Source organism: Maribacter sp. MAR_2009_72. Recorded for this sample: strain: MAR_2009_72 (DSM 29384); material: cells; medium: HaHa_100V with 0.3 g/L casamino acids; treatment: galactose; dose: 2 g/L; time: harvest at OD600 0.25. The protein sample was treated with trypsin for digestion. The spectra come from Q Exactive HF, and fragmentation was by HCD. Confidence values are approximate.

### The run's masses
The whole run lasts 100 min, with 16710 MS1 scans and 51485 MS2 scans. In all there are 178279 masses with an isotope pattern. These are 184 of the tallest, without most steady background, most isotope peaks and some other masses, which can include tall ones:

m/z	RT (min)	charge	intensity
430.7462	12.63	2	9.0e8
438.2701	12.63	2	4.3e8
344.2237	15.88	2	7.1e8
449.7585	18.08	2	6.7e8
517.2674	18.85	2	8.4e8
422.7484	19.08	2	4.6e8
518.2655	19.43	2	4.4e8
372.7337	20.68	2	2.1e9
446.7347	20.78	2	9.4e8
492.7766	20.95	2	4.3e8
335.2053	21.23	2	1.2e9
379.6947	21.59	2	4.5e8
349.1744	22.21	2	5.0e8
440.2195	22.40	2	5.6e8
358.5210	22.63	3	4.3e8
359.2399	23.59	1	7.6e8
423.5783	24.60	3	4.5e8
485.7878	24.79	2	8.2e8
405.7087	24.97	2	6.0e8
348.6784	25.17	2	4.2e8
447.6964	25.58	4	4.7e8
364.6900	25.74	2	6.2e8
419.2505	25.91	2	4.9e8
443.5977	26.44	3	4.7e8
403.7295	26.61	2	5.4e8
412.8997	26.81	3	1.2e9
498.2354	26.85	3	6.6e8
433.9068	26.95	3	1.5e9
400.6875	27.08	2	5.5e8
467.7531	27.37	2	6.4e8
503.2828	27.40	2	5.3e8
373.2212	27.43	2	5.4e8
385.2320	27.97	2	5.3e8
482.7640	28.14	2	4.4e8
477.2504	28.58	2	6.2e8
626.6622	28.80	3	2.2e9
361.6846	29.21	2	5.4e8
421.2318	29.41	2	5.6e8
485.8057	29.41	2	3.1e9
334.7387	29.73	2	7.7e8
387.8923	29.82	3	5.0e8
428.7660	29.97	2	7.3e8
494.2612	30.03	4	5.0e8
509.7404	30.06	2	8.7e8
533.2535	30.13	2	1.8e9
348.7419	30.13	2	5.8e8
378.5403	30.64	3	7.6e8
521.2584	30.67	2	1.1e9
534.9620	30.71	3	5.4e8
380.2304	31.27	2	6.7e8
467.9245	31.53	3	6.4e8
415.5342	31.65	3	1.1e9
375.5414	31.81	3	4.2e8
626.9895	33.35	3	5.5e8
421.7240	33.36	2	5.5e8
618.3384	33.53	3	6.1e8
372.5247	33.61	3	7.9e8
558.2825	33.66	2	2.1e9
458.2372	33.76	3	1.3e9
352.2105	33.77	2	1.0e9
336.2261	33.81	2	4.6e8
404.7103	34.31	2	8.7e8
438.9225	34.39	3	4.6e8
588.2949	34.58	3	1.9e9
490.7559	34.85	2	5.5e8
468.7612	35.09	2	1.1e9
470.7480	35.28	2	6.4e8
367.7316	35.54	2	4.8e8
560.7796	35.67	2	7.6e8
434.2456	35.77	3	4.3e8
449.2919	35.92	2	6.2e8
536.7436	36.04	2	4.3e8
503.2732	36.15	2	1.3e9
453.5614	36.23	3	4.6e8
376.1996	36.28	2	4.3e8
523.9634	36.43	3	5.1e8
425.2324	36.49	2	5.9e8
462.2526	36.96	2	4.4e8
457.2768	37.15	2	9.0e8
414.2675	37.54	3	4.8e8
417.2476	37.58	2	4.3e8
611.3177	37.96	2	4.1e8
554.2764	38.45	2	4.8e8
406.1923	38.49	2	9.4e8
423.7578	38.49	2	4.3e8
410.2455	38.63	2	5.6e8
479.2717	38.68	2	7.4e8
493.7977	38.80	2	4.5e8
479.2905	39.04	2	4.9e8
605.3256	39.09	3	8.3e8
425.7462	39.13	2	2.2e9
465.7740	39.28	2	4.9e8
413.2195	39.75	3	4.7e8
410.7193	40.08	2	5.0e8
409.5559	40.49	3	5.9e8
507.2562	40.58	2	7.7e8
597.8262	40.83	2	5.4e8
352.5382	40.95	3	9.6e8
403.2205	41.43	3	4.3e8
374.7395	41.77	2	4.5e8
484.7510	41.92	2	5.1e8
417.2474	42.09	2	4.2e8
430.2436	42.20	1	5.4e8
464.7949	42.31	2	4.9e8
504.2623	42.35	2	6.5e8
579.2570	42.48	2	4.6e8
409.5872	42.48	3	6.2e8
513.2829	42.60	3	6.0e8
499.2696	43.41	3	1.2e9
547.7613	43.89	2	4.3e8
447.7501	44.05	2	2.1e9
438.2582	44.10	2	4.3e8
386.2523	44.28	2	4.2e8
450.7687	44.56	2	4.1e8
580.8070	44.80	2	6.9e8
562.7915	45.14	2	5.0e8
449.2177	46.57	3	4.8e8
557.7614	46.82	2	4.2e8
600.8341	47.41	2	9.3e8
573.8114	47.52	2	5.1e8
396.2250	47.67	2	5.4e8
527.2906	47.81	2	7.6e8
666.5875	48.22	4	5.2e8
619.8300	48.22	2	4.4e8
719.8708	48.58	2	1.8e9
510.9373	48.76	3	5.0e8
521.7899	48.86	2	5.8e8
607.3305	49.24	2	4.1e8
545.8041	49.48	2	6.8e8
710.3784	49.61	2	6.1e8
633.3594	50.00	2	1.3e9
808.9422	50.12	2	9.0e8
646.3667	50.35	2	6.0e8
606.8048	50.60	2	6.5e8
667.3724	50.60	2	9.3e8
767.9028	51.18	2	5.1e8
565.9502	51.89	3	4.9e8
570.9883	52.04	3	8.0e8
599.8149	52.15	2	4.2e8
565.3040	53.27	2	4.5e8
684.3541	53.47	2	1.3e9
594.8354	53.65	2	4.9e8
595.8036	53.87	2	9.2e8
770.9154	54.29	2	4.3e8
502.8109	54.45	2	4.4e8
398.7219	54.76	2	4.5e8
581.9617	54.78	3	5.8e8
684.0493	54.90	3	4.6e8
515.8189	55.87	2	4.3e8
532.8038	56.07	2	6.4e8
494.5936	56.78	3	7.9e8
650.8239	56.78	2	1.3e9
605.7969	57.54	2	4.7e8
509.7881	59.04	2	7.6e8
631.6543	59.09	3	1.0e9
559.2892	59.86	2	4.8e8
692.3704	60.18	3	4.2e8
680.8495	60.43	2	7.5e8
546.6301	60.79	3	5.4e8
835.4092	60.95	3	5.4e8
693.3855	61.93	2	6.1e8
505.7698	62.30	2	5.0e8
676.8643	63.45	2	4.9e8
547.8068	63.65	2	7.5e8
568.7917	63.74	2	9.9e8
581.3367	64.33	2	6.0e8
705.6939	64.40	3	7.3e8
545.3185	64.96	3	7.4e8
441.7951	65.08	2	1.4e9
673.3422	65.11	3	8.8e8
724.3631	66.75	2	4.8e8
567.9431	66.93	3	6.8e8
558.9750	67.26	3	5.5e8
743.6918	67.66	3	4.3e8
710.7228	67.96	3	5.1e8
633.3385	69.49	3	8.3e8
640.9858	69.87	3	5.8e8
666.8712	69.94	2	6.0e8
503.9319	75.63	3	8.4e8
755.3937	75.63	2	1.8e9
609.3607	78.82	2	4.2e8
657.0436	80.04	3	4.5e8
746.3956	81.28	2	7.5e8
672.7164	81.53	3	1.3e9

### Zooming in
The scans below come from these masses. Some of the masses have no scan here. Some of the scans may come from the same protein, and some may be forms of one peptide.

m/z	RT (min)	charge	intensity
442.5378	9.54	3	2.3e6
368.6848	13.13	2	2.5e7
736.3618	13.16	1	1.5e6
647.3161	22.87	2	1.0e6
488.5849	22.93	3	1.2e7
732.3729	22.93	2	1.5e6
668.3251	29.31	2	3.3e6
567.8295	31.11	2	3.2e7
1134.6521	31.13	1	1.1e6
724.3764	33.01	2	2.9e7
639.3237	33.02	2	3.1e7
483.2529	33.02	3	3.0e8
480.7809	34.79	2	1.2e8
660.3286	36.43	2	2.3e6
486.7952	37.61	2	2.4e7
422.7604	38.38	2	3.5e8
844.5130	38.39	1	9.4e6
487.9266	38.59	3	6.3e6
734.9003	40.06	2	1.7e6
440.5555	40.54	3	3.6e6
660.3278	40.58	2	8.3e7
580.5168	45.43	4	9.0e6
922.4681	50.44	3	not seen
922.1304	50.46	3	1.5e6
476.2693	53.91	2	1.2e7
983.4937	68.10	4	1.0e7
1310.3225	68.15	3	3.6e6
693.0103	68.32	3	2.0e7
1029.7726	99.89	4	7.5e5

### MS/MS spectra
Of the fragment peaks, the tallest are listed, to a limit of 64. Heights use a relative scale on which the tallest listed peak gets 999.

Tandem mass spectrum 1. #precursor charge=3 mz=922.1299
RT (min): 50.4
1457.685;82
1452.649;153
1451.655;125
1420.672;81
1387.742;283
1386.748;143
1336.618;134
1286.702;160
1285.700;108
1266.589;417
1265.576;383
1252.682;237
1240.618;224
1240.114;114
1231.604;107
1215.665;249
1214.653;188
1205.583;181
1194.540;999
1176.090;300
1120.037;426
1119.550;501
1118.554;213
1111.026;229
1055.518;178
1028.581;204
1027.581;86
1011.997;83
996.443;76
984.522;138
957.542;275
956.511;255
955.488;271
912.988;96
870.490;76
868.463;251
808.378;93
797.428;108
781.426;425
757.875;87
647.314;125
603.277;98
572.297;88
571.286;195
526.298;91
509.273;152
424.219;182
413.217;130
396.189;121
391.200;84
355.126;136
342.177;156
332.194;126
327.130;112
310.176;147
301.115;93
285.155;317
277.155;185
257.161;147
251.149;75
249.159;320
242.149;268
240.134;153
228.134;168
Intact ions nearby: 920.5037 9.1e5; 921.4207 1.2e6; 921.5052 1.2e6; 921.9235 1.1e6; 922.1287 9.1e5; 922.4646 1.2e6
Candidate: GNIQIQSSRPVYNTSYSSPIFNYK selected as M+1, probability 99%
Fragment matches: a3 at 257.161, b3 at 285.155, y2 at 310.176, b4-NH3 at 396.189, b4 at 413.217, y3 at 424.219, b5-NH3 at 509.273, b5 at 526.298, y4 at 571.286, y6 at 781.426, y7 at 868.463, y8 at 955.488, b9 at 984.522, y17^2 at 1011.997, y18^2 at 1055.518, y19-NH3^2 at 1111.026, y9 at 1118.554, y19^2 at 1119.550, y20^2 at 1176.090, y10 at 1205.583, y21-NH3^2 at 1231.604, y21^2 at 1240.114, y21^2+i at 1240.618, y12 at 1420.672

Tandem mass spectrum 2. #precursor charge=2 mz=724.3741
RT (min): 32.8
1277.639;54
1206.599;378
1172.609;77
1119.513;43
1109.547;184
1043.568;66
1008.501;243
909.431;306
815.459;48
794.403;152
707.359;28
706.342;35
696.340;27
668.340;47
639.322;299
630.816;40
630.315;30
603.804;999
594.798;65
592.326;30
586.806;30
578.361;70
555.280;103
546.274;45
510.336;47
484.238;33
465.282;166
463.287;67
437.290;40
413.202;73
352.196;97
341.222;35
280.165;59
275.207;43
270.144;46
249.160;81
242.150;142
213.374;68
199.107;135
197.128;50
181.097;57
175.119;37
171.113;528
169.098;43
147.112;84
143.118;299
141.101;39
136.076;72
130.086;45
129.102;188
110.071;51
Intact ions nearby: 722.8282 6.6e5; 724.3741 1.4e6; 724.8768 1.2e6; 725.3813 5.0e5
Candidate: GIAPTVDAMESTKK, probability 99%
Source protein: Gliding motility-associated protein GldL (SAMN05192540_0621, A0A1H4JWI2, Maribacter dokdonensis)
Fragment matches: y1-H2O at 129.102, y1-NH3 at 130.086, internal AP-CO at 141.101, a2 at 143.118, y1 at 147.112, internal AP at 169.098, b2 at 171.113, internal PT-H2O at 181.097, internal PT at 199.107, b3 at 242.150, internal APT at 270.144, y2 at 275.207, internal PTVD at 413.202, y4 at 463.287, internal PTVDA at 484.238, y10-H2O^2 at 546.274, y10^2 at 555.280, y5 at 592.326, y11-H2O^2 at 594.798, y11^2 at 603.804, y12-H2O^2 at 630.315, y12-H2O^2+i at 630.816, y12^2 at 639.322, y6-NH3 at 706.342, y7 at 794.403, y8 at 909.431, y9 at 1008.501, y10 at 1109.547, y11 at 1206.599, y12 at 1277.639

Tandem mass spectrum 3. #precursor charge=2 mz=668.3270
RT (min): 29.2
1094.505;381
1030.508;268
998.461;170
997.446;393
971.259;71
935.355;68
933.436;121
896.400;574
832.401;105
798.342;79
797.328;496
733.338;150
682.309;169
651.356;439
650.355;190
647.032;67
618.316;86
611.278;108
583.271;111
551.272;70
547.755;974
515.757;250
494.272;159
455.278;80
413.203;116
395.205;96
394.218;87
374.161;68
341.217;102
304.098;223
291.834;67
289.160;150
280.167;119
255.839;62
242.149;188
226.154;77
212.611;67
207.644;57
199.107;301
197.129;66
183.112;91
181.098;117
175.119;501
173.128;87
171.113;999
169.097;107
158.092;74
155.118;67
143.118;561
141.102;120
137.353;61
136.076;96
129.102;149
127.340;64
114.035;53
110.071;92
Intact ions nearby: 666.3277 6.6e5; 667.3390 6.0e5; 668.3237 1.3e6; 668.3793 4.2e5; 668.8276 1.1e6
Against scan 2, this peptide measures about 112.09 Da lighter. The peaks in common include that scan's b2 and b3. Moved by the same mass: scan 2's y7 to 682.309 (y6 here), y8 to 797.328 (y7 here), y9 to 896.400 (y8 here), y10 to 997.446 (y9 here), y11 to 1094.505 (y10 here).
Candidate: GIAPTVDAM[Oxidation]ESTK, probability 99%
Source protein: Gliding motility-associated protein GldL (SAMN05192540_0621, A0A1H4JWI2, Maribacter dokdonensis)
Fragment matches: y1-H2O at 129.102, internal AP-CO at 141.102, a2 at 143.118, internal AP at 169.097, b2 at 171.113, internal PT-H2O at 181.098, internal PT at 199.107, b3 at 242.149, internal PTVD at 413.203, y10-CH4SO^2 at 515.757, y10^2 at 547.755, y11-CH4SO^2 at 551.272, y11^2 at 583.271, y5 at 611.278, y6 at 682.309, y7-CH4SO at 733.338, y7 at 797.328, y8-CH4SO at 832.401, y8 at 896.400, y9 at 997.446, y10-CH4SO at 1030.508, y10 at 1094.505

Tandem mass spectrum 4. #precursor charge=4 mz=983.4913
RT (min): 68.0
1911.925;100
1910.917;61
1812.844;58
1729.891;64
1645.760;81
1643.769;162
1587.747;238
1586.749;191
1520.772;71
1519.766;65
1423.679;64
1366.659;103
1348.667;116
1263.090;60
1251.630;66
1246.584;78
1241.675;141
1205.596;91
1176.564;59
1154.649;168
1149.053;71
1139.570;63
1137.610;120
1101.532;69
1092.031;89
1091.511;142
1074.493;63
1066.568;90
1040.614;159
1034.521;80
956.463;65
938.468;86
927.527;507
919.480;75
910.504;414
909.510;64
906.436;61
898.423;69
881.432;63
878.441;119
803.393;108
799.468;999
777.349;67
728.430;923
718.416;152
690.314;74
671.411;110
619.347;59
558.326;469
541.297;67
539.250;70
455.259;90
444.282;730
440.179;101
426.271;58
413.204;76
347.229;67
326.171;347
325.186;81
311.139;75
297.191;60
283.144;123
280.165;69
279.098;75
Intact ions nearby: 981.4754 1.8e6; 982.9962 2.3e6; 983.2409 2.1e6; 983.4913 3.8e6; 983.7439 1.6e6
Candidate: LKVDYVGGSFANDGYGPAVNSSPIDYSNLQAGINPSLK selected as M+3, probability 60%; LKVDYVGGSFANDGYGPAVN[Deamidated]SSPIDYSNLQAGINPSLK selected as M+2, probability 40%
Deamidation and a 13C precursor both add about 1 Da.
Fragment matches for the first candidate: internal DY at 279.098, internal INP at 325.186, internal PID at 326.171, y3 at 347.229, internal SPID at 413.204, y4-H2O at 426.271, y4 at 444.282, y9-H2O^2 at 455.259, y5-NH3 at 541.297, y5 at 558.326, b5 at 619.347, y6 at 671.411, internal PIDYSN at 690.314, b6 at 718.416, y7 at 728.430, y8 at 799.468, b18^2 at 906.436, y9-H2O at 909.510, y9-NH3 at 910.504, b9 at 919.480, y9 at 927.527, y10 at 1040.614, b10 at 1066.568, b22-NH3^2 at 1091.511, b11 at 1137.610, y11 at 1154.649, y12 at 1241.675, b12 at 1251.630, b13-H2O at 1348.667, b13 at 1366.659, b14 at 1423.679, y14 at 1519.766, y14+i at 1520.772, b15 at 1586.749, b15+i at 1587.747, b16 at 1643.769, y16 at 1729.891, b19 at 1910.917, b19+i at 1911.925

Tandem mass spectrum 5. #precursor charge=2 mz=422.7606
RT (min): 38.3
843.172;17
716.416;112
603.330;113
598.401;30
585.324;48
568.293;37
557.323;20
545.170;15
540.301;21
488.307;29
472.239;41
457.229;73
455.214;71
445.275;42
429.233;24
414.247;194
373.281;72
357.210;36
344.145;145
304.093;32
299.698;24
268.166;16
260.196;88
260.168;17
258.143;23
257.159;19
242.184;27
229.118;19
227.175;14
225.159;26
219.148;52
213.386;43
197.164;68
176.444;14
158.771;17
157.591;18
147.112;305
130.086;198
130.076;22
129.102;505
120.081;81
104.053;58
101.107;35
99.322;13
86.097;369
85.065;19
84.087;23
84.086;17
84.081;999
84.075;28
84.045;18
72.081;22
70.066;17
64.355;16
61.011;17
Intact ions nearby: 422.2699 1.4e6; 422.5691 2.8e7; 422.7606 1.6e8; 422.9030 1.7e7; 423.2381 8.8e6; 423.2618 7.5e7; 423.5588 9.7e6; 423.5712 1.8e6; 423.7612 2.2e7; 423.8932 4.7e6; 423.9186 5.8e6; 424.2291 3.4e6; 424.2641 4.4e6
Candidate: KLDDLLK, probability 99%
Source protein: Gliding motility-associated protein GldL (SAMN05192540_0621, A0A1H4JWI2, Maribacter dokdonensis)
Fragment matches: immonium K-NH3 at 84.081, immonium L/I at 86.097, a1 at 101.107, y1-H2O at 129.102, y1-NH3 at 130.086, y1 at 147.112, b2-NH3 at 225.159, internal LL at 227.175, internal LD at 229.118, b2 at 242.184, y2 at 260.196, internal LDD at 344.145, b3 at 357.210, y3 at 373.281, precursor-NH3^2 at 414.247, b4-NH3 at 455.214, internal LDDL at 457.229, b4 at 472.239, y4 at 488.307, b5-NH3 at 568.293, b5 at 585.324, y5 at 603.330, y6 at 716.416

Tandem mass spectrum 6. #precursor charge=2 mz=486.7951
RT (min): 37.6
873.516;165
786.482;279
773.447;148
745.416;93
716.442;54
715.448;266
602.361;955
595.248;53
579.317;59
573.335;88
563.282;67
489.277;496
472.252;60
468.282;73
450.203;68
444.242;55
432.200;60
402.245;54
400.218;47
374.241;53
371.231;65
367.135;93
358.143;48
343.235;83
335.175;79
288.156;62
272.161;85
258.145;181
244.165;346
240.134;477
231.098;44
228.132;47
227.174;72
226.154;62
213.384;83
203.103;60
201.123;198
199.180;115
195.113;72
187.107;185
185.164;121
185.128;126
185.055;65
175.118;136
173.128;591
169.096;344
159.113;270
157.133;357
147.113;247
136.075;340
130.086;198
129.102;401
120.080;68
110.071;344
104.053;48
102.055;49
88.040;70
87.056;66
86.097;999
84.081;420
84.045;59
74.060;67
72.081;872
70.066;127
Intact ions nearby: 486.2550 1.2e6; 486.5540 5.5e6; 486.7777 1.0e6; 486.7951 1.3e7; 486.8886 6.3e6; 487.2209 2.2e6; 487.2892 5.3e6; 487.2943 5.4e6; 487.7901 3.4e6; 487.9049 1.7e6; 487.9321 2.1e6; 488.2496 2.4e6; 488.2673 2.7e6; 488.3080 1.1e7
Candidate: VSAIISNLR, probability 99%
Fragment matches: immonium V at 72.081, immonium L/I at 86.097, immonium N at 87.056, internal AI-CO at 157.133, a2 at 159.113, b2-H2O at 169.096, internal IS-CO at 173.128, y1 at 175.118, internal AI at 185.128, b2 at 187.107, internal II-CO at 199.180, internal IS at 201.123, internal II at 227.174, internal NL at 228.132, b3-H2O at 240.134, b3 at 258.145, internal SAI at 272.161, a4 at 343.235, b4 at 371.231, y3 at 402.245, y4-NH3 at 472.252, y4 at 489.277, y5 at 602.361, y6 at 715.448, y7 at 786.482, y8 at 873.516

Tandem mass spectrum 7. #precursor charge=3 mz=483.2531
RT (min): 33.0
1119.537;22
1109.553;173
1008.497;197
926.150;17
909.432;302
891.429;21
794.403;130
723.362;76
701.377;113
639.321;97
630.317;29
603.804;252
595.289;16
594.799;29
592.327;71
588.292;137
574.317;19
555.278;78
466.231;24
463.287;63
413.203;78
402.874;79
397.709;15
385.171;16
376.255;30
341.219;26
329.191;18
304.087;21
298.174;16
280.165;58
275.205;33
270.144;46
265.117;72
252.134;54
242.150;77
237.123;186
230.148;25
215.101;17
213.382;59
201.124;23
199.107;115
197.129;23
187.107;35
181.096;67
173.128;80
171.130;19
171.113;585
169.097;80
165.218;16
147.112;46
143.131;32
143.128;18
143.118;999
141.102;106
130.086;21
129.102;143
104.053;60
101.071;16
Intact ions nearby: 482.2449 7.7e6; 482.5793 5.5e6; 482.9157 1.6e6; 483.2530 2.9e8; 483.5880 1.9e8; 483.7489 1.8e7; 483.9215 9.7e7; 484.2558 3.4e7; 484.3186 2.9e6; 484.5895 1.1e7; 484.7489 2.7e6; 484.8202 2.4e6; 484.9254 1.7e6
Same neutral mass as scan 2, in a different charge state and at about the same time. Shared peaks include that scan's y5, y7, y8, y9, y10, y10^2, y11^2 and y12^2.
Candidate: GIAPTVDAMESTKK, probability 99%
Source protein: Gliding motility-associated protein GldL (SAMN05192540_0621, A0A1H4JWI2, Maribacter dokdonensis)
Fragment matches: immonium M at 104.053, y1-H2O at 129.102, y1-NH3 at 130.086, internal AP-CO at 141.102, a2 at 143.118, y1 at 147.112, internal AP at 169.097, b2 at 171.113, internal TV-CO at 173.128, internal PT-H2O at 181.096, internal VD-CO at 187.107, internal PT at 199.107, internal TV at 201.124, internal VD at 215.101, internal TK at 230.148, b3 at 242.150, internal APT-H2O at 252.134, internal APT at 270.144, y2 at 275.205, internal PTV-H2O at 280.165, internal PTV at 298.174, y3 at 376.255, y7^2 at 397.709, y11^3 at 402.874, internal PTVD at 413.203, y4 at 463.287, y10^2 at 555.278, y5-H2O at 574.317, y5 at 592.327, y11-H2O^2 at 594.799, y11-NH3^2 at 595.289, y11^2 at 603.804, y12-H2O^2 at 630.317, y12^2 at 639.321, y6 at 723.362, y7 at 794.403, y8-H2O at 891.429, y8 at 909.432, y9 at 1008.497, y10 at 1109.553

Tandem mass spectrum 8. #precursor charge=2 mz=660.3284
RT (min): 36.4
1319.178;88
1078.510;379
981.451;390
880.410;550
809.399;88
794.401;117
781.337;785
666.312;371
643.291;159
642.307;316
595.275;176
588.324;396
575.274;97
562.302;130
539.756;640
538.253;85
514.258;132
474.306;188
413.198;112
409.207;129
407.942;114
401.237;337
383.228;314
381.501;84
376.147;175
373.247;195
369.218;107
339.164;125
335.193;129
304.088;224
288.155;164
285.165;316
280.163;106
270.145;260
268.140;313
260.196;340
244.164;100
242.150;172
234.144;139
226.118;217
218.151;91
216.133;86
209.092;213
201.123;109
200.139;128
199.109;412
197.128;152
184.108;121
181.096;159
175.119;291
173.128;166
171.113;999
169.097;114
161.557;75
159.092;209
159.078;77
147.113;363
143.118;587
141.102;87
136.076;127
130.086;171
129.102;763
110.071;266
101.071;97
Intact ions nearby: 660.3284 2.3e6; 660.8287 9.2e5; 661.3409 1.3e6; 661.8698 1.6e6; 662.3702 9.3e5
Against scan 3, this peptide measures about 16.00 Da lighter. Recurring here: scan 3's b2 and b3. Shifted by that mass: that scan's y5 to 595.275, y6 to 666.312, y7 to 781.337, y8 to 880.410, y9 to 981.451.
Candidate: GIAPTVDAMESTK, probability 98%
Source protein: Gliding motility-associated protein GldL (SAMN05192540_0621, A0A1H4JWI2, Maribacter dokdonensis)
Fragment matches: y1-H2O at 129.102, y1-NH3 at 130.086, a2 at 143.118, y1 at 147.113, b2 at 171.113, b3 at 242.150, internal APT at 270.145, y3 at 335.193, internal IAPT at 383.228, y10^2 at 539.756, y11^2 at 575.274, y5 at 595.275, y6 at 666.312, y7 at 781.337, y8 at 880.410, y9 at 981.451, y10 at 1078.510

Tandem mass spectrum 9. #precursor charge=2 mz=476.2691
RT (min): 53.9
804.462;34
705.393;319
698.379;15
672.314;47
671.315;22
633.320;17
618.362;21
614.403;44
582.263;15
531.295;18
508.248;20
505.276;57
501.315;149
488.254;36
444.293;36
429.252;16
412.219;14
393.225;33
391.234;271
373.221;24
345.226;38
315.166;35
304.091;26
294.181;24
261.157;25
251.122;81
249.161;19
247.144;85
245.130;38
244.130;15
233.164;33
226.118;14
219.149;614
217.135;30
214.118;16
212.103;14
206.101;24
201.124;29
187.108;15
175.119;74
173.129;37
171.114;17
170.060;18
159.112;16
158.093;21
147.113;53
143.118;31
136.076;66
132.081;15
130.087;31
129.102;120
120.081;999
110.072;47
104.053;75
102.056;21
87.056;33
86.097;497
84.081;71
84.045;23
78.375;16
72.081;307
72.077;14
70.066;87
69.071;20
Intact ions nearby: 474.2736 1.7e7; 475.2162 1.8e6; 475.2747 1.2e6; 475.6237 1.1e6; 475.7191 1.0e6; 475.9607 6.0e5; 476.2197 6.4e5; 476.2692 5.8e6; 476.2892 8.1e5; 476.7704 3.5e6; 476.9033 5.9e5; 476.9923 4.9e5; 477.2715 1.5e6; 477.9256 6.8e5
Candidate: FVSLNPFK, probability 99%
Fragment matches: immonium P at 70.066, immonium V at 72.081, immonium K-NH3 at 84.081, immonium L/I at 86.097, immonium N at 87.056, immonium F at 120.081, y1-H2O at 129.102, y1-NH3 at 130.087, y1 at 147.113, internal VS-CO at 159.112, internal SL-CO at 173.129, internal VS at 187.108, internal SL at 201.124, internal NP at 212.103, internal PF-CO at 217.135, a2 at 219.149, internal PF at 245.130, b2 at 247.144, y2 at 294.181, internal SLN at 315.166, y3-H2O at 373.221, y3 at 391.234, internal SLNP at 412.219, b4-H2O at 429.252, y4-NH3 at 488.254, y4 at 505.276, y5 at 618.362, y6 at 705.393, y7 at 804.462

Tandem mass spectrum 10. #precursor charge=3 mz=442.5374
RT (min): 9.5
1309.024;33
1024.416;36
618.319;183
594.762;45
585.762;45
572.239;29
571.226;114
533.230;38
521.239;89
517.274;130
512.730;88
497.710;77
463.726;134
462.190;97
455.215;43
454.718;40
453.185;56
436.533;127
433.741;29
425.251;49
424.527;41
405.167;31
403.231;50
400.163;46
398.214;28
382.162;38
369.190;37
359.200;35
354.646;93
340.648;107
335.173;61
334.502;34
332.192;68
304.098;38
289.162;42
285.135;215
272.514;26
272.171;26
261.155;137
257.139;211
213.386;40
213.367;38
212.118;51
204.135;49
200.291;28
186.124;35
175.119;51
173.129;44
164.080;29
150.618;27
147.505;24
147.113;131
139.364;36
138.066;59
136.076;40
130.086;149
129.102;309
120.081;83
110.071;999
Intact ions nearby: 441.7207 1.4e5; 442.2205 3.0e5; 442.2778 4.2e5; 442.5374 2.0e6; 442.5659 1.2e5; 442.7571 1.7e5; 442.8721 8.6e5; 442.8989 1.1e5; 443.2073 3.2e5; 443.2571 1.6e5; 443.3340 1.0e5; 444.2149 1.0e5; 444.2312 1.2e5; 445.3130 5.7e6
Candidate: HFN[Deamidated]GGGHTNAAGGK, probability 99%
Fragment matches: immonium H at 110.071, immonium F at 120.081, y1-H2O at 129.102, y1-NH3 at 130.086, y1 at 147.113, y2-H2O at 186.124, y2 at 204.135, a2 at 257.139, y3 at 261.155, b2 at 285.135, y4 at 332.192, b7^2 at 354.646, y8-H2O^2 at 369.190, b3 at 400.163, y5 at 403.231, b8^2 at 405.167, precursor-H2O^3 at 436.533, b9-H2O^2 at 453.185, y11-H2O^2 at 454.718, y11-NH3^2 at 455.215, b9^2 at 462.190, y11^2 at 463.726, b10^2 at 497.710, y12-NH3^2 at 512.730, y6 at 517.274, y12^2 at 521.239, b11^2 at 533.230, b6 at 571.226, y13-H2O^2 at 585.762, y7 at 618.319

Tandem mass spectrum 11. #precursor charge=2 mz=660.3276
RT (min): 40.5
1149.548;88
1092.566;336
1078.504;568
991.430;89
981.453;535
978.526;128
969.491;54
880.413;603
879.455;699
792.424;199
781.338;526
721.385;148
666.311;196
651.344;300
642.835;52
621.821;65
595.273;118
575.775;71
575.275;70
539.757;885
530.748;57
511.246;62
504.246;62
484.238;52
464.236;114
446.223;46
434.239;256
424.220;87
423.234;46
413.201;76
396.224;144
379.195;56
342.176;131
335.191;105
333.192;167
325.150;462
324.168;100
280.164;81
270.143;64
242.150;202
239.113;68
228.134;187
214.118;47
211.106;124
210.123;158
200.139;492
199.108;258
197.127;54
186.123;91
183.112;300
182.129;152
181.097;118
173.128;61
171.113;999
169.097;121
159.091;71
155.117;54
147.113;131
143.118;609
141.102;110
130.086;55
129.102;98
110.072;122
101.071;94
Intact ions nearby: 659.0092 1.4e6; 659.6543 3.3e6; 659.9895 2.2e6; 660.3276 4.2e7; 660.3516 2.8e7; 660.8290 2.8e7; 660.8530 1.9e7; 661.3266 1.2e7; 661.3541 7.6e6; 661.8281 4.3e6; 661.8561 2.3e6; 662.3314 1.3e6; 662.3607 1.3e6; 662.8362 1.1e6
The same precursor as scan 8, but 4 min later. Recurring here: that scan's y5, y6, y7, y8, y9, y10, y10^2 and y11^2.
Candidate: GIAPTVDAMESTK, probability 99%
Source protein: Gliding motility-associated protein GldL (SAMN05192540_0621, A0A1H4JWI2, Maribacter dokdonensis)
Fragment matches: y1-H2O at 129.102, y1-NH3 at 130.086, internal AP-CO at 141.102, a2 at 143.118, y1 at 147.113, internal AP at 169.097, b2 at 171.113, internal PT-H2O at 181.097, internal PT at 199.108, b3 at 242.150, internal APT at 270.143, y6-NH3^2 at 325.150, y3 at 335.191, internal PTVD at 413.201, y4-H2O at 446.223, y4 at 464.236, internal PTVDA at 484.238, y10-H2O^2 at 530.748, y10^2 at 539.757, y11^2 at 575.275, y11^2+i at 575.775, y5 at 595.273, y6 at 666.311, y7 at 781.338, y8 at 880.413, y9 at 981.453, y10 at 1078.504, y11 at 1149.548
Probable second peptide in the scan: QVNVSASTVTWK, charge 2, m/z 660.35; its peaks: b2 at 228.134, y2 at 333.192, b3 at 342.176, y3 at 434.239, y6 at 721.385, y7 at 792.424, y8 at 879.455, y9 at 978.526, y10 at 1092.566

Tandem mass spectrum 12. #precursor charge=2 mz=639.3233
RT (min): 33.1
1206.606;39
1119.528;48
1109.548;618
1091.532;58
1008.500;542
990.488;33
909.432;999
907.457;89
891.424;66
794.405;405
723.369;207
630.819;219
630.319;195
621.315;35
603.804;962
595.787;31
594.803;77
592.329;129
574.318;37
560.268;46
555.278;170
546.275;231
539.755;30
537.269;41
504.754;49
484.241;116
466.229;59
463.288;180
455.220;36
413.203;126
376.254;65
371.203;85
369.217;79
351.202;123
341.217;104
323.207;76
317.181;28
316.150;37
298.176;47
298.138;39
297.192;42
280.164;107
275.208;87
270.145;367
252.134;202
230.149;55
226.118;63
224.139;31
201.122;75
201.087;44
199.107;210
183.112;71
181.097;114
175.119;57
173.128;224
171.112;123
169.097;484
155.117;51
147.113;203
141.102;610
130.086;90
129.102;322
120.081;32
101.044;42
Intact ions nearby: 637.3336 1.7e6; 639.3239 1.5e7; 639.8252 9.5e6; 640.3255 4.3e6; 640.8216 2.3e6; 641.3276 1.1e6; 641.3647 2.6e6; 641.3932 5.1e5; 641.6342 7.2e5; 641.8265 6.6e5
Relative to scan 2, this peptide measures about 170.10 Da lighter. The two peak together, so the shorter may have broken off the longer in the ion source. Shared peaks include scan 2's y4, y5, y7, y8, y9, y10, y11 and y11^2.
Candidate: APTVDAMESTKK, probability 99%
Source protein: Gliding motility-associated protein GldL (SAMN05192540_0621, A0A1H4JWI2, Maribacter dokdonensis)
Fragment matches: y1-H2O at 129.102, y1-NH3 at 130.086, a2 at 141.102, y1 at 147.113, b2 at 169.097, internal PT-CO at 171.112, internal TV-CO at 173.128, internal PT-H2O at 181.097, internal TV-H2O at 183.112, internal PT at 199.107, internal TV at 201.122, internal TK at 230.149, b3-H2O at 252.134, b3 at 270.145, y2 at 275.208, internal PTV-H2O at 280.164, internal TVD-H2O at 298.138, internal PTV at 298.176, internal TVD at 316.150, internal STK at 317.181, a4 at 341.217, b4-H2O at 351.202, b4 at 369.217, y3 at 376.254, internal PTVD at 413.203, y8^2 at 455.220, y4 at 463.288, b5-H2O at 466.229, b5 at 484.241, y9^2 at 504.754, b6-H2O at 537.269, y10-H2O^2 at 546.275, b6 at 555.278, y5-H2O at 574.318, y5 at 592.329, y11-H2O^2 at 594.803, y11^2 at 603.804, precursor-H2O^2 at 630.319, precursor-H2O^2+i at 630.819, y6 at 723.369, y7 at 794.405, y8-H2O at 891.424, y8 at 909.432, y9-H2O at 990.488, y9 at 1008.500, y10-H2O at 1091.532, y10 at 1109.548, y11 at 1206.606

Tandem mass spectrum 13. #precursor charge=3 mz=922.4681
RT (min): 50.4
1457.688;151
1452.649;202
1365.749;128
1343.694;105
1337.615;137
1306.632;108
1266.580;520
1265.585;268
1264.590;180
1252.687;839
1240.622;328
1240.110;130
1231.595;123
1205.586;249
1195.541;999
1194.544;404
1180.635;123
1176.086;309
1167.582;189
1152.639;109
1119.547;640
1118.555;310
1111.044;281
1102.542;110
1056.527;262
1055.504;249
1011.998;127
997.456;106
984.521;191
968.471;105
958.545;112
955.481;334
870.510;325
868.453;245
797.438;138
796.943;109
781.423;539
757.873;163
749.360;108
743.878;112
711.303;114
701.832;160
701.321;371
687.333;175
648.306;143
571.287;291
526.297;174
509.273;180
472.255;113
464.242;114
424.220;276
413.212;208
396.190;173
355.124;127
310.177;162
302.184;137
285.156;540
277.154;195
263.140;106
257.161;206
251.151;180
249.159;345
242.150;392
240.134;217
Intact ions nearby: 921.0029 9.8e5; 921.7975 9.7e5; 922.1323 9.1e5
Candidate: GNIQIQSSRPVYNTSYSSPIFNYK selected as M+2, probability 99%
Fragment matches: internal IQ at 242.150, a3 at 257.161, internal VY at 263.140, b3 at 285.156, y2 at 310.177, b4-NH3 at 396.190, b4 at 413.212, y3 at 424.220, internal PIFN at 472.255, b5-NH3 at 509.273, b5 at 526.297, y4 at 571.287, y12-H2O^2 at 701.832, y6 at 781.423, y7 at 868.453, y8 at 955.481, y16^2 at 968.471, b9 at 984.521, y17^2 at 1011.998, y18^2 at 1055.504, y19-NH3^2 at 1111.044, y9 at 1118.555, y19^2 at 1119.547, a11 at 1152.639, y20-NH3^2 at 1167.582, y20^2 at 1176.086, b11 at 1180.635, y10 at 1205.586, y21-NH3^2 at 1231.595, y21^2 at 1240.110, y21^2+i at 1240.622, y11 at 1306.632, b12 at 1343.694

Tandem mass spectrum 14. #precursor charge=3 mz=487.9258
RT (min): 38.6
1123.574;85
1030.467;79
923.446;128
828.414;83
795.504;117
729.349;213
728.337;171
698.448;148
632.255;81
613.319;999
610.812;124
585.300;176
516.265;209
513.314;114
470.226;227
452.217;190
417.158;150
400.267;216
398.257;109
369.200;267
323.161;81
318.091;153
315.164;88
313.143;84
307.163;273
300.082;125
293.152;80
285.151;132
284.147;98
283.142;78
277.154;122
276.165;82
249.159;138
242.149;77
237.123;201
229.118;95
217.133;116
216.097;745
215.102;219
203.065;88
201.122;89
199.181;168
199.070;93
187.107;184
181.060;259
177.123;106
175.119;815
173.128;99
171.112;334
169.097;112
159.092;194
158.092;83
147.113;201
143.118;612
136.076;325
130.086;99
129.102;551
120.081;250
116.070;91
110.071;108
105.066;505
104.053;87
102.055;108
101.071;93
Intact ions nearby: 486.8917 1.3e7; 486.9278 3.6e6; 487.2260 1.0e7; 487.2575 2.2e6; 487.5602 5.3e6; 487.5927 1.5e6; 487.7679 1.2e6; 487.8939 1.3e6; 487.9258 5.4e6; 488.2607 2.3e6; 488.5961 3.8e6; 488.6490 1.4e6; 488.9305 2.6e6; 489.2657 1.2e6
Candidate: GIAPTVDAME[Methyl]STKK, probability 30%
Source protein: Gliding motility-associated protein GldL (SAMN05192540_0621, A0A1H4JWI2, Maribacter dokdonensis), if the peptide is right
Fragment matches: immonium M at 104.053, y1-H2O at 129.102, y1-NH3 at 130.086, a2 at 143.118, y1 at 147.113, b2 at 171.112, b3 at 242.149, y6^2 at 369.200, y11^2 at 610.812, y8 at 923.446, y10 at 1123.574

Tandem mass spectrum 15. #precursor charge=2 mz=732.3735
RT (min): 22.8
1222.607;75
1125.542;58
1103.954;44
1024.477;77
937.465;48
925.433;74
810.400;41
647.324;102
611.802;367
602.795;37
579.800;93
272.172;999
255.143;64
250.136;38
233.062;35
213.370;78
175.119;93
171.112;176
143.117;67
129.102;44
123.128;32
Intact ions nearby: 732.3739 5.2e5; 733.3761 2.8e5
Against scan 7, the neutral mass is about 15.99 Da heavier. Shared peaks include scan 7's b2. Shifted by that mass, divided by the ion's charge: that scan's y7 to 810.400, y8 to 925.433, y10 to 1125.542, y11^2 to 611.802, y12^2 to 647.324.
Candidate: GIAPTVDAM[Oxidation]ESTKK, probability 90%
Source protein: Gliding motility-associated protein GldL (SAMN05192540_0621, A0A1H4JWI2, Maribacter dokdonensis)
Fragment matches: y1-H2O at 129.102, a2 at 143.117, b2 at 171.112, y11-CH4SO^2 at 579.800, y11-H2O^2 at 602.795, y11^2 at 611.802, y12^2 at 647.324, y7 at 810.400, y8 at 925.433, b10-CH4SO at 937.465, y10 at 1125.542, y11 at 1222.607

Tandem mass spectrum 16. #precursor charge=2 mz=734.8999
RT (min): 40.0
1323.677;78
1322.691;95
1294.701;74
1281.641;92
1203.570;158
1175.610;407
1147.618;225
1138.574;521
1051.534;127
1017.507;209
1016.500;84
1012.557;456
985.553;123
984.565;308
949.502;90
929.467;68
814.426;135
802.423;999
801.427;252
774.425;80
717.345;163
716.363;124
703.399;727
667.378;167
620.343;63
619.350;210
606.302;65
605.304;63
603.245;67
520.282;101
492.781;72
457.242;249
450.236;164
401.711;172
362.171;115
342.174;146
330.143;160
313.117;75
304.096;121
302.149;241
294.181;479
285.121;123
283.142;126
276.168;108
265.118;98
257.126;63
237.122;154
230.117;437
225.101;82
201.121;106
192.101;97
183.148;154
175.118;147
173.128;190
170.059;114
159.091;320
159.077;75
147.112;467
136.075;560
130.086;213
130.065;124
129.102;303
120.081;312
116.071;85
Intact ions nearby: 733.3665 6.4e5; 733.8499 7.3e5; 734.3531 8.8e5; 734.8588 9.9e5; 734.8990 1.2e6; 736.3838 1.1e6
Candidate: SIYRPGQPIYFK, probability 95%
Source protein: MG2 domain-containing protein (V1I91_00980, A0ABU7IP12, Maribacter cobaltidurans)
Fragment matches: immonium F at 120.081, y1-H2O at 129.102, y1-NH3 at 130.086, immonium Y at 136.075, y1 at 147.112, a2 at 173.128, b2 at 201.121, y2-H2O at 276.168, y2 at 294.181, b7^2 at 401.711, b8^2 at 450.236, y3 at 457.242, b4 at 520.282, y5 at 667.378, a7 at 774.425, b7 at 802.423, y8 at 949.502, b9 at 1012.557, a10 at 1147.618, b10 at 1175.610, b11 at 1322.691

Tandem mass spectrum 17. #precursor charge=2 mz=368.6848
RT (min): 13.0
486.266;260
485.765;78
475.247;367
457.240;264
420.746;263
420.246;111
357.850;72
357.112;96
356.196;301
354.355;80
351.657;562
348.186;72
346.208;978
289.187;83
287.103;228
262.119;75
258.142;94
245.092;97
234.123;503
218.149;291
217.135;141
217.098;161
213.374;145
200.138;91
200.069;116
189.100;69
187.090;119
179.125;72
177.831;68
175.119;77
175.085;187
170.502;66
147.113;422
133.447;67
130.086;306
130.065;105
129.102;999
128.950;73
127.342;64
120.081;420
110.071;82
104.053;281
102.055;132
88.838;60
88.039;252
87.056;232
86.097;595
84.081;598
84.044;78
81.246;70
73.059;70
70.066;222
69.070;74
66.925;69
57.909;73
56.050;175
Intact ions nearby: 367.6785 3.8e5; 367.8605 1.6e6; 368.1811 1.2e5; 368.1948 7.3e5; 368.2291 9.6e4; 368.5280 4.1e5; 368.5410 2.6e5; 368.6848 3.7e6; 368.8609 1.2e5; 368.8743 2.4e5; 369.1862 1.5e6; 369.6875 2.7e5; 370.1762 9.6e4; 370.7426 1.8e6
Candidate: NFEGAAK, probability 99%
Source protein: Gliding motility-associated protein GldL (SAMN05192540_0621, A0A1H4JWI2, Maribacter dokdonensis)
Fragment matches: immonium E-H2O at 84.044, immonium K-NH3 at 84.081, a1 at 87.056, immonium E at 102.055, immonium F at 120.081, y1-H2O at 129.102, y1-NH3 at 130.086, y1 at 147.113, y2-H2O at 200.138, y2 at 218.149, a2 at 234.123, b2-NH3 at 245.092, b2 at 262.119, y3 at 289.187, y4 at 346.208, y5-H2O at 457.240, y5 at 475.247

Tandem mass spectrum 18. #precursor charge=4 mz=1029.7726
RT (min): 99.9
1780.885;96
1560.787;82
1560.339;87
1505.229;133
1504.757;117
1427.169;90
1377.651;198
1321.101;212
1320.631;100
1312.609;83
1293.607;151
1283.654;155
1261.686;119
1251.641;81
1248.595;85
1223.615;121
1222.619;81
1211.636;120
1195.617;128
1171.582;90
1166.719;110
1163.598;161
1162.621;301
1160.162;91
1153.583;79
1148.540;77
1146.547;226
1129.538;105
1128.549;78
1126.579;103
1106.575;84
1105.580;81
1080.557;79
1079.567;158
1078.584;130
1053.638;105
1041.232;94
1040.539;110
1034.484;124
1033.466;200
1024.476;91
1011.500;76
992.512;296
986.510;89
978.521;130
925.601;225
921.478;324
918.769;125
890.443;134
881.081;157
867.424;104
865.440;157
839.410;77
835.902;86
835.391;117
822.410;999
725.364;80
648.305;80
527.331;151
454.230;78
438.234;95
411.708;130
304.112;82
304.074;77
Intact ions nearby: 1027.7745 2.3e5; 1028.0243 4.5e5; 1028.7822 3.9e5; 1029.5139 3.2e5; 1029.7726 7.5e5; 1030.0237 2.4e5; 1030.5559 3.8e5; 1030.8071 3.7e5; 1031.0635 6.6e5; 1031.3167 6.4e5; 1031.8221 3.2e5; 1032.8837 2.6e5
Candidate: FGMEFGELNAVAQHKEFGVFN[Deamidated]SAELVVGIAVPGAASYTR selected as M+2, probability 45%; FGMEFGELN[Deamidated]AVAQHKEFGVFNSAELVVGIAVPGAASYTR selected as M+2, probability 30%; FGMEFGELNAVAQHKEFGVFNSAELVVGIAVPGAASYTR selected as M+3, probability 10%; FGMEFGELNAVAQ[Deamidated]HKEFGVFNSAELVVGIAVPGAASYTR selected as M+2, probability 5%
Deamidation and a 13C precursor both add about 1 Da.
Fragment matches for the first candidate: y8^2 at 411.708, y7 at 725.364, y8 at 822.410, b24^3 at 881.081, b25^3 at 918.769, y9 at 921.478, y10 at 992.512, y11 at 1105.580, y11+i at 1106.575, y12 at 1162.621, y23^2 at 1163.598, y13 at 1261.686, y25-NH3^2 at 1283.654, b24-NH3^2 at 1312.609, b24^2 at 1321.101, b25^2 at 1377.651, b26^2 at 1427.169, b28^2 at 1505.229

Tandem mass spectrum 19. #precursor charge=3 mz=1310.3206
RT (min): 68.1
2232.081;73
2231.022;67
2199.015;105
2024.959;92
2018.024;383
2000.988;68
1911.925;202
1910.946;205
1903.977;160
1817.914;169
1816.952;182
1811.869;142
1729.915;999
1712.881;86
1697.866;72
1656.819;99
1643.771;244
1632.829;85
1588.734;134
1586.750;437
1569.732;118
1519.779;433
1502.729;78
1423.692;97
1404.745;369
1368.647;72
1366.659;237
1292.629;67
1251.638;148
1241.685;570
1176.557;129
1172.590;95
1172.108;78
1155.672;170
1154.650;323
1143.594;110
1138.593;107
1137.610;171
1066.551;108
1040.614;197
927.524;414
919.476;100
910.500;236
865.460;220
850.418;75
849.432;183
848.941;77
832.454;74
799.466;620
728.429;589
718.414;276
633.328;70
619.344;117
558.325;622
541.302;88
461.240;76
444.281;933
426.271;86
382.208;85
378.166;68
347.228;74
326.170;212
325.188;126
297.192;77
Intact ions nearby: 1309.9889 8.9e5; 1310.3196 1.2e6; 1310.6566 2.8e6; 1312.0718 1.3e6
Candidate: LKVDYVGGSFANDGYGPAVNSSPIDYSNLQAGINPSLK selected as M+1, probability 99%
Fragment matches: internal INP at 325.188, internal PID at 326.170, y3 at 347.228, internal VDY at 378.166, internal PAVN at 382.208, y4-H2O at 426.271, y4 at 444.281, y5-NH3 at 541.302, y5 at 558.325, b5 at 619.344, b6 at 718.414, y7 at 728.429, y8 at 799.466, b8 at 832.454, y16^2 at 865.460, y9-NH3 at 910.500, b9 at 919.476, y9 at 927.524, y10 at 1040.614, b10 at 1066.551, b11 at 1137.610, y11 at 1154.650, y12 at 1241.685, b12 at 1251.638, b13 at 1366.659, y13 at 1404.745, b14 at 1423.692, y14-NH3 at 1502.729, y14 at 1519.779, b15-NH3 at 1569.732, b15 at 1586.750, b16 at 1643.771, y16-NH3 at 1712.881, y16 at 1729.915, b18 at 1811.869, y17 at 1816.952, y18 at 1903.977, b19 at 1910.946, y19-NH3 at 2000.988, y19 at 2018.024, b20 at 2024.959, b22 at 2199.015

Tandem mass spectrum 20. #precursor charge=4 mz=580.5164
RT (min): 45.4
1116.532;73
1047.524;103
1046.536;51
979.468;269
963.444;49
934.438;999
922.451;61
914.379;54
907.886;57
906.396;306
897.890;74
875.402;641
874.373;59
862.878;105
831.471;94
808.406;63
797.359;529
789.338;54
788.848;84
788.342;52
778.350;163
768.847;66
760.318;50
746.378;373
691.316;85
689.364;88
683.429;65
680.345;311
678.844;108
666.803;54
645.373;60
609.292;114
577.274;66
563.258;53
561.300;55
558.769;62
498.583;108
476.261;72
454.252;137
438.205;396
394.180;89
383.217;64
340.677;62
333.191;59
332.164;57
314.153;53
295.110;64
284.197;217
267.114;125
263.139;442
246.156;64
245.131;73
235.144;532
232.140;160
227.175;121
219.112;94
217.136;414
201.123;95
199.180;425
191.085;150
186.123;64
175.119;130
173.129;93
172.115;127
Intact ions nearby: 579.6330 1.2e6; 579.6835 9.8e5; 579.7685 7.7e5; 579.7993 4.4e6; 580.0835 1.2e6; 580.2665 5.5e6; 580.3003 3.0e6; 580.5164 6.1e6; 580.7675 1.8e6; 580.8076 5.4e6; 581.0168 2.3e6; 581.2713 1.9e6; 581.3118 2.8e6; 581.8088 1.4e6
Candidate: VYMISMGGFDTHGNQPEAHAR selected as M+1, probability 99%
Fragment matches: y1 at 175.119, a2 at 235.144, b2-H2O at 245.131, y2 at 246.156, b2 at 263.139, y6-NH3^2 at 332.164, y6^2 at 340.677, y3 at 383.217, b3 at 394.180, y4 at 454.252, y10^2 at 558.769, y11^2 at 609.292, y12^2 at 666.803, y6 at 680.345, y14^2 at 768.847, y15-NH3^2 at 788.848, y15^2 at 797.359, y7 at 808.406, y16^2 at 862.878, y17-NH3^2 at 897.890, y17^2 at 906.396, y8 at 922.451, y9 at 979.468, y10 at 1116.532

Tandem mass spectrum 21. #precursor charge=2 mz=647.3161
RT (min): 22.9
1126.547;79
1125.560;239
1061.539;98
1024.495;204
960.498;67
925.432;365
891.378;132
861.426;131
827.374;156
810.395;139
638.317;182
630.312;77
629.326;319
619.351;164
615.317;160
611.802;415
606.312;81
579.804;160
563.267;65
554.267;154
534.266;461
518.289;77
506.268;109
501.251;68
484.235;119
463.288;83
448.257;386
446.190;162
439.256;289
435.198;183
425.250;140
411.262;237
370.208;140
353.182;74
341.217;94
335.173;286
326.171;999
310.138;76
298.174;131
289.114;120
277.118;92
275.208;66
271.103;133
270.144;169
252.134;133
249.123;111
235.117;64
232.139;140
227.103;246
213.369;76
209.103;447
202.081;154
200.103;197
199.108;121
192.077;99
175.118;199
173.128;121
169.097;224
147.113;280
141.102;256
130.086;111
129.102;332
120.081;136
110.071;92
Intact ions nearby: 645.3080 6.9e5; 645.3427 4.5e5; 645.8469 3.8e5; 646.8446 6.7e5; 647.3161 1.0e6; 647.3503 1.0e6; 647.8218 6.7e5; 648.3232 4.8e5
Against scan 12, this peptide measures about 15.99 Da heavier. The peaks in common include scan 12's b2, b3, b5, y1, y2 and y4. Shifted by that mass, divided by the ion's charge: that scan's y7 to 810.395, y8 to 925.432, y9 to 1024.495, y11^2 to 611.802.
Candidate: APTVDAM[Oxidation]ESTKK, probability 90%
Source protein: Gliding motility-associated protein GldL (SAMN05192540_0621, A0A1H4JWI2, Maribacter dokdonensis)
Fragment matches: y1-H2O at 129.102, y1-NH3 at 130.086, a2 at 141.102, y1 at 147.113, b2 at 169.097, b3-H2O at 252.134, b3 at 270.144, y2 at 275.208, internal PTV at 298.174, y4 at 463.288, b5 at 484.235, y10-H2O^2 at 554.267, y11-CH4SO^2 at 579.804, y11^2 at 611.802, precursor-CH4SO^2 at 615.317, precursor-H2O^2 at 638.317, y7 at 810.395, y8-CH4SO at 861.426, y8 at 925.432, y9-CH4SO at 960.498, y9 at 1024.495, y10-CH4SO at 1061.539

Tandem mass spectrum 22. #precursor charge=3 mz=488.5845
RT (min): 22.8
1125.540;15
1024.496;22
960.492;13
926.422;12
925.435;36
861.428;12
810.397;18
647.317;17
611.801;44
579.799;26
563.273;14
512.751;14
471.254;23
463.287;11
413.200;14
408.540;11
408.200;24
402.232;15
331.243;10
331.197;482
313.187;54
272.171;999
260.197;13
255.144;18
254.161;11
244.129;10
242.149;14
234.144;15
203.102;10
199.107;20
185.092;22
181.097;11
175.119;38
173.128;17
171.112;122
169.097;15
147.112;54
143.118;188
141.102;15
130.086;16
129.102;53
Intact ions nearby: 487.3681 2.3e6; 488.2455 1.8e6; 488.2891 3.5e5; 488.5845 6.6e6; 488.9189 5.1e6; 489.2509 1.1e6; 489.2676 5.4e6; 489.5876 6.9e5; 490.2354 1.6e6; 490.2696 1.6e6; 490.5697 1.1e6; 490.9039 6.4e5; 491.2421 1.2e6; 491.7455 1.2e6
The same neutral mass as scan 15, at another charge and at about the same time. The peaks in common include that scan's b2, y7, y8, y10, y11^2 and y12^2.
Candidate: GIAPTVDAM[Oxidation]ESTKK, probability 99%
Source protein: Gliding motility-associated protein GldL (SAMN05192540_0621, A0A1H4JWI2, Maribacter dokdonensis)
Fragment matches: y1-H2O at 129.102, y1-NH3 at 130.086, a2 at 143.118, y1 at 147.112, b2 at 171.112, b3 at 242.149, y11^3 at 408.200, internal PTVD at 413.200, y4 at 463.287, y9^2 at 512.751, y10^2 at 563.273, y11-CH4SO^2 at 579.799, y11^2 at 611.801, y12^2 at 647.317, y7 at 810.397, y8-CH4SO at 861.428, y8 at 925.435, y9-CH4SO at 960.492, y9 at 1024.496, y10 at 1125.540

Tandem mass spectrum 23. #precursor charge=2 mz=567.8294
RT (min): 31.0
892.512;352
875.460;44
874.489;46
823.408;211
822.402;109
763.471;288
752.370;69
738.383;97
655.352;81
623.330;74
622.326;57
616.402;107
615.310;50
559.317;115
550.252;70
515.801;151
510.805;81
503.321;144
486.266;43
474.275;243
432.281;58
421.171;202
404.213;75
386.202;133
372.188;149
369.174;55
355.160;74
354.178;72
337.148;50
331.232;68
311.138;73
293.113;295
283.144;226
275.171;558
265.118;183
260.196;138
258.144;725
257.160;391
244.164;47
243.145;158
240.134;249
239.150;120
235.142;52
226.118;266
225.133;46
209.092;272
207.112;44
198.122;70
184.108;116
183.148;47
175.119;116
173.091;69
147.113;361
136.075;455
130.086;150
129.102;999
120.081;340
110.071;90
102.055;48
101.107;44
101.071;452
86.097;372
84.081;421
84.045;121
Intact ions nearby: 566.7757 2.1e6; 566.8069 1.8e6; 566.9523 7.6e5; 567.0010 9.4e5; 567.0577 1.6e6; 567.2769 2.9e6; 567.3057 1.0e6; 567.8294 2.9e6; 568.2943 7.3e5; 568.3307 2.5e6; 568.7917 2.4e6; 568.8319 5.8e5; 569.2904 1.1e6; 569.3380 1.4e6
Candidate: NKEFIATALK, probability 99%
Fragment matches: immonium E-H2O at 84.045, immonium K-NH3 at 84.081, immonium L/I at 86.097, immonium K at 101.107, immonium E at 102.055, immonium F at 120.081, y1-H2O at 129.102, y1-NH3 at 130.086, y1 at 147.113, b2-H2O at 225.133, b2-NH3 at 226.118, b2 at 243.145, y2 at 260.196, y3 at 331.232, b3-H2O at 354.178, b3-NH3 at 355.160, b3 at 372.188, y4 at 432.281, b9-NH3^2 at 486.266, y5 at 503.321, y9^2 at 510.805, precursor-NH3^2 at 559.317, b5-NH3 at 615.310, y6 at 616.402, y7 at 763.471, b8 at 875.460, y8 at 892.512

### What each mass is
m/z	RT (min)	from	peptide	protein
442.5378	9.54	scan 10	HFN[Deamidated]GGGHTNAAGGK	-
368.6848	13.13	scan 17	NFEGAAK	Gliding motility-associated protein GldL (A0A1H4JWI2)
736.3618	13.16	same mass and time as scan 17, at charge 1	NFEGAAK	Gliding motility-associated protein GldL (A0A1H4JWI2)
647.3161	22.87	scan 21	APTVDAM[Oxidation]ESTKK	Gliding motility-associated protein GldL (A0A1H4JWI2)
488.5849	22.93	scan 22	GIAPTVDAM[Oxidation]ESTKK	Gliding motility-associated protein GldL (A0A1H4JWI2)
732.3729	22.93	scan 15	GIAPTVDAM[Oxidation]ESTKK	Gliding motility-associated protein GldL (A0A1H4JWI2)
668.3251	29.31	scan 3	GIAPTVDAM[Oxidation]ESTK	Gliding motility-associated protein GldL (A0A1H4JWI2)
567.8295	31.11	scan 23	NKEFIATALK	-
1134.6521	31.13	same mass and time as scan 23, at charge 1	NKEFIATALK	-
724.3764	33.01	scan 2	GIAPTVDAMESTKK	Gliding motility-associated protein GldL (A0A1H4JWI2)
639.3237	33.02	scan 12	APTVDAMESTKK	Gliding motility-associated protein GldL (A0A1H4JWI2)
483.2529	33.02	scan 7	GIAPTVDAMESTKK	Gliding motility-associated protein GldL (A0A1H4JWI2)
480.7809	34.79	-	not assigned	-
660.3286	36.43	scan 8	GIAPTVDAMESTK	Gliding motility-associated protein GldL (A0A1H4JWI2)
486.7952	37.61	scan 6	VSAIISNLR	-
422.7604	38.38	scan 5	KLDDLLK	Gliding motility-associated protein GldL (A0A1H4JWI2)
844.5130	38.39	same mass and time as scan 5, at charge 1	KLDDLLK	Gliding motility-associated protein GldL (A0A1H4JWI2)
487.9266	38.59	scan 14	GIAPTVDAME[Methyl]STKK (only a guess)	Gliding motility-associated protein GldL (A0A1H4JWI2), if the peptide is right
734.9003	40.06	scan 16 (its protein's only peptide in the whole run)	SIYRPGQPIYFK	MG2 domain-containing protein (A0ABU7IP12) (rests on one peptide)
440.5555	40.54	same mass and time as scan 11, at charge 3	GIAPTVDAMESTK	Gliding motility-associated protein GldL (A0A1H4JWI2)
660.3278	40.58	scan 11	GIAPTVDAMESTK	Gliding motility-associated protein GldL (A0A1H4JWI2)
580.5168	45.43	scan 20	VYMISMGGFDTHGNQPEAHAR selected as M+1	-
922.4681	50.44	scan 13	GNIQIQSSRPVYNTSYSSPIFNYK selected as M+2	-
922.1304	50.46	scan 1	GNIQIQSSRPVYNTSYSSPIFNYK selected as M+1	-
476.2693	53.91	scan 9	FVSLNPFK	-
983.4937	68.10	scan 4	LKVDYVGGSFANDGYGPAVNSSPIDYSNLQAGINPSLK selected as M+3 (uncertain)	-
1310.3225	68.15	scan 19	LKVDYVGGSFANDGYGPAVNSSPIDYSNLQAGINPSLK selected as M+1	-
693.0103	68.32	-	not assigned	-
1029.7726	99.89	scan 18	FGMEFGELNAVAQHKEFGVFN[Deamidated]SAELVVGIAVPGAASYTR selected as M+2 (uncertain)	-

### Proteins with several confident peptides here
- Scans 2, 3, 5, 7, 8, 11, 12, 15, 17, 21 and 22: 5 peptides of Gliding motility-associated protein GldL (SAMN05192540_0621, A0A1H4JWI2, Maribacter dokdonensis). These scans cover residues 103-109 and 127-147 of its 218 residues. Scan 14 may belong here too.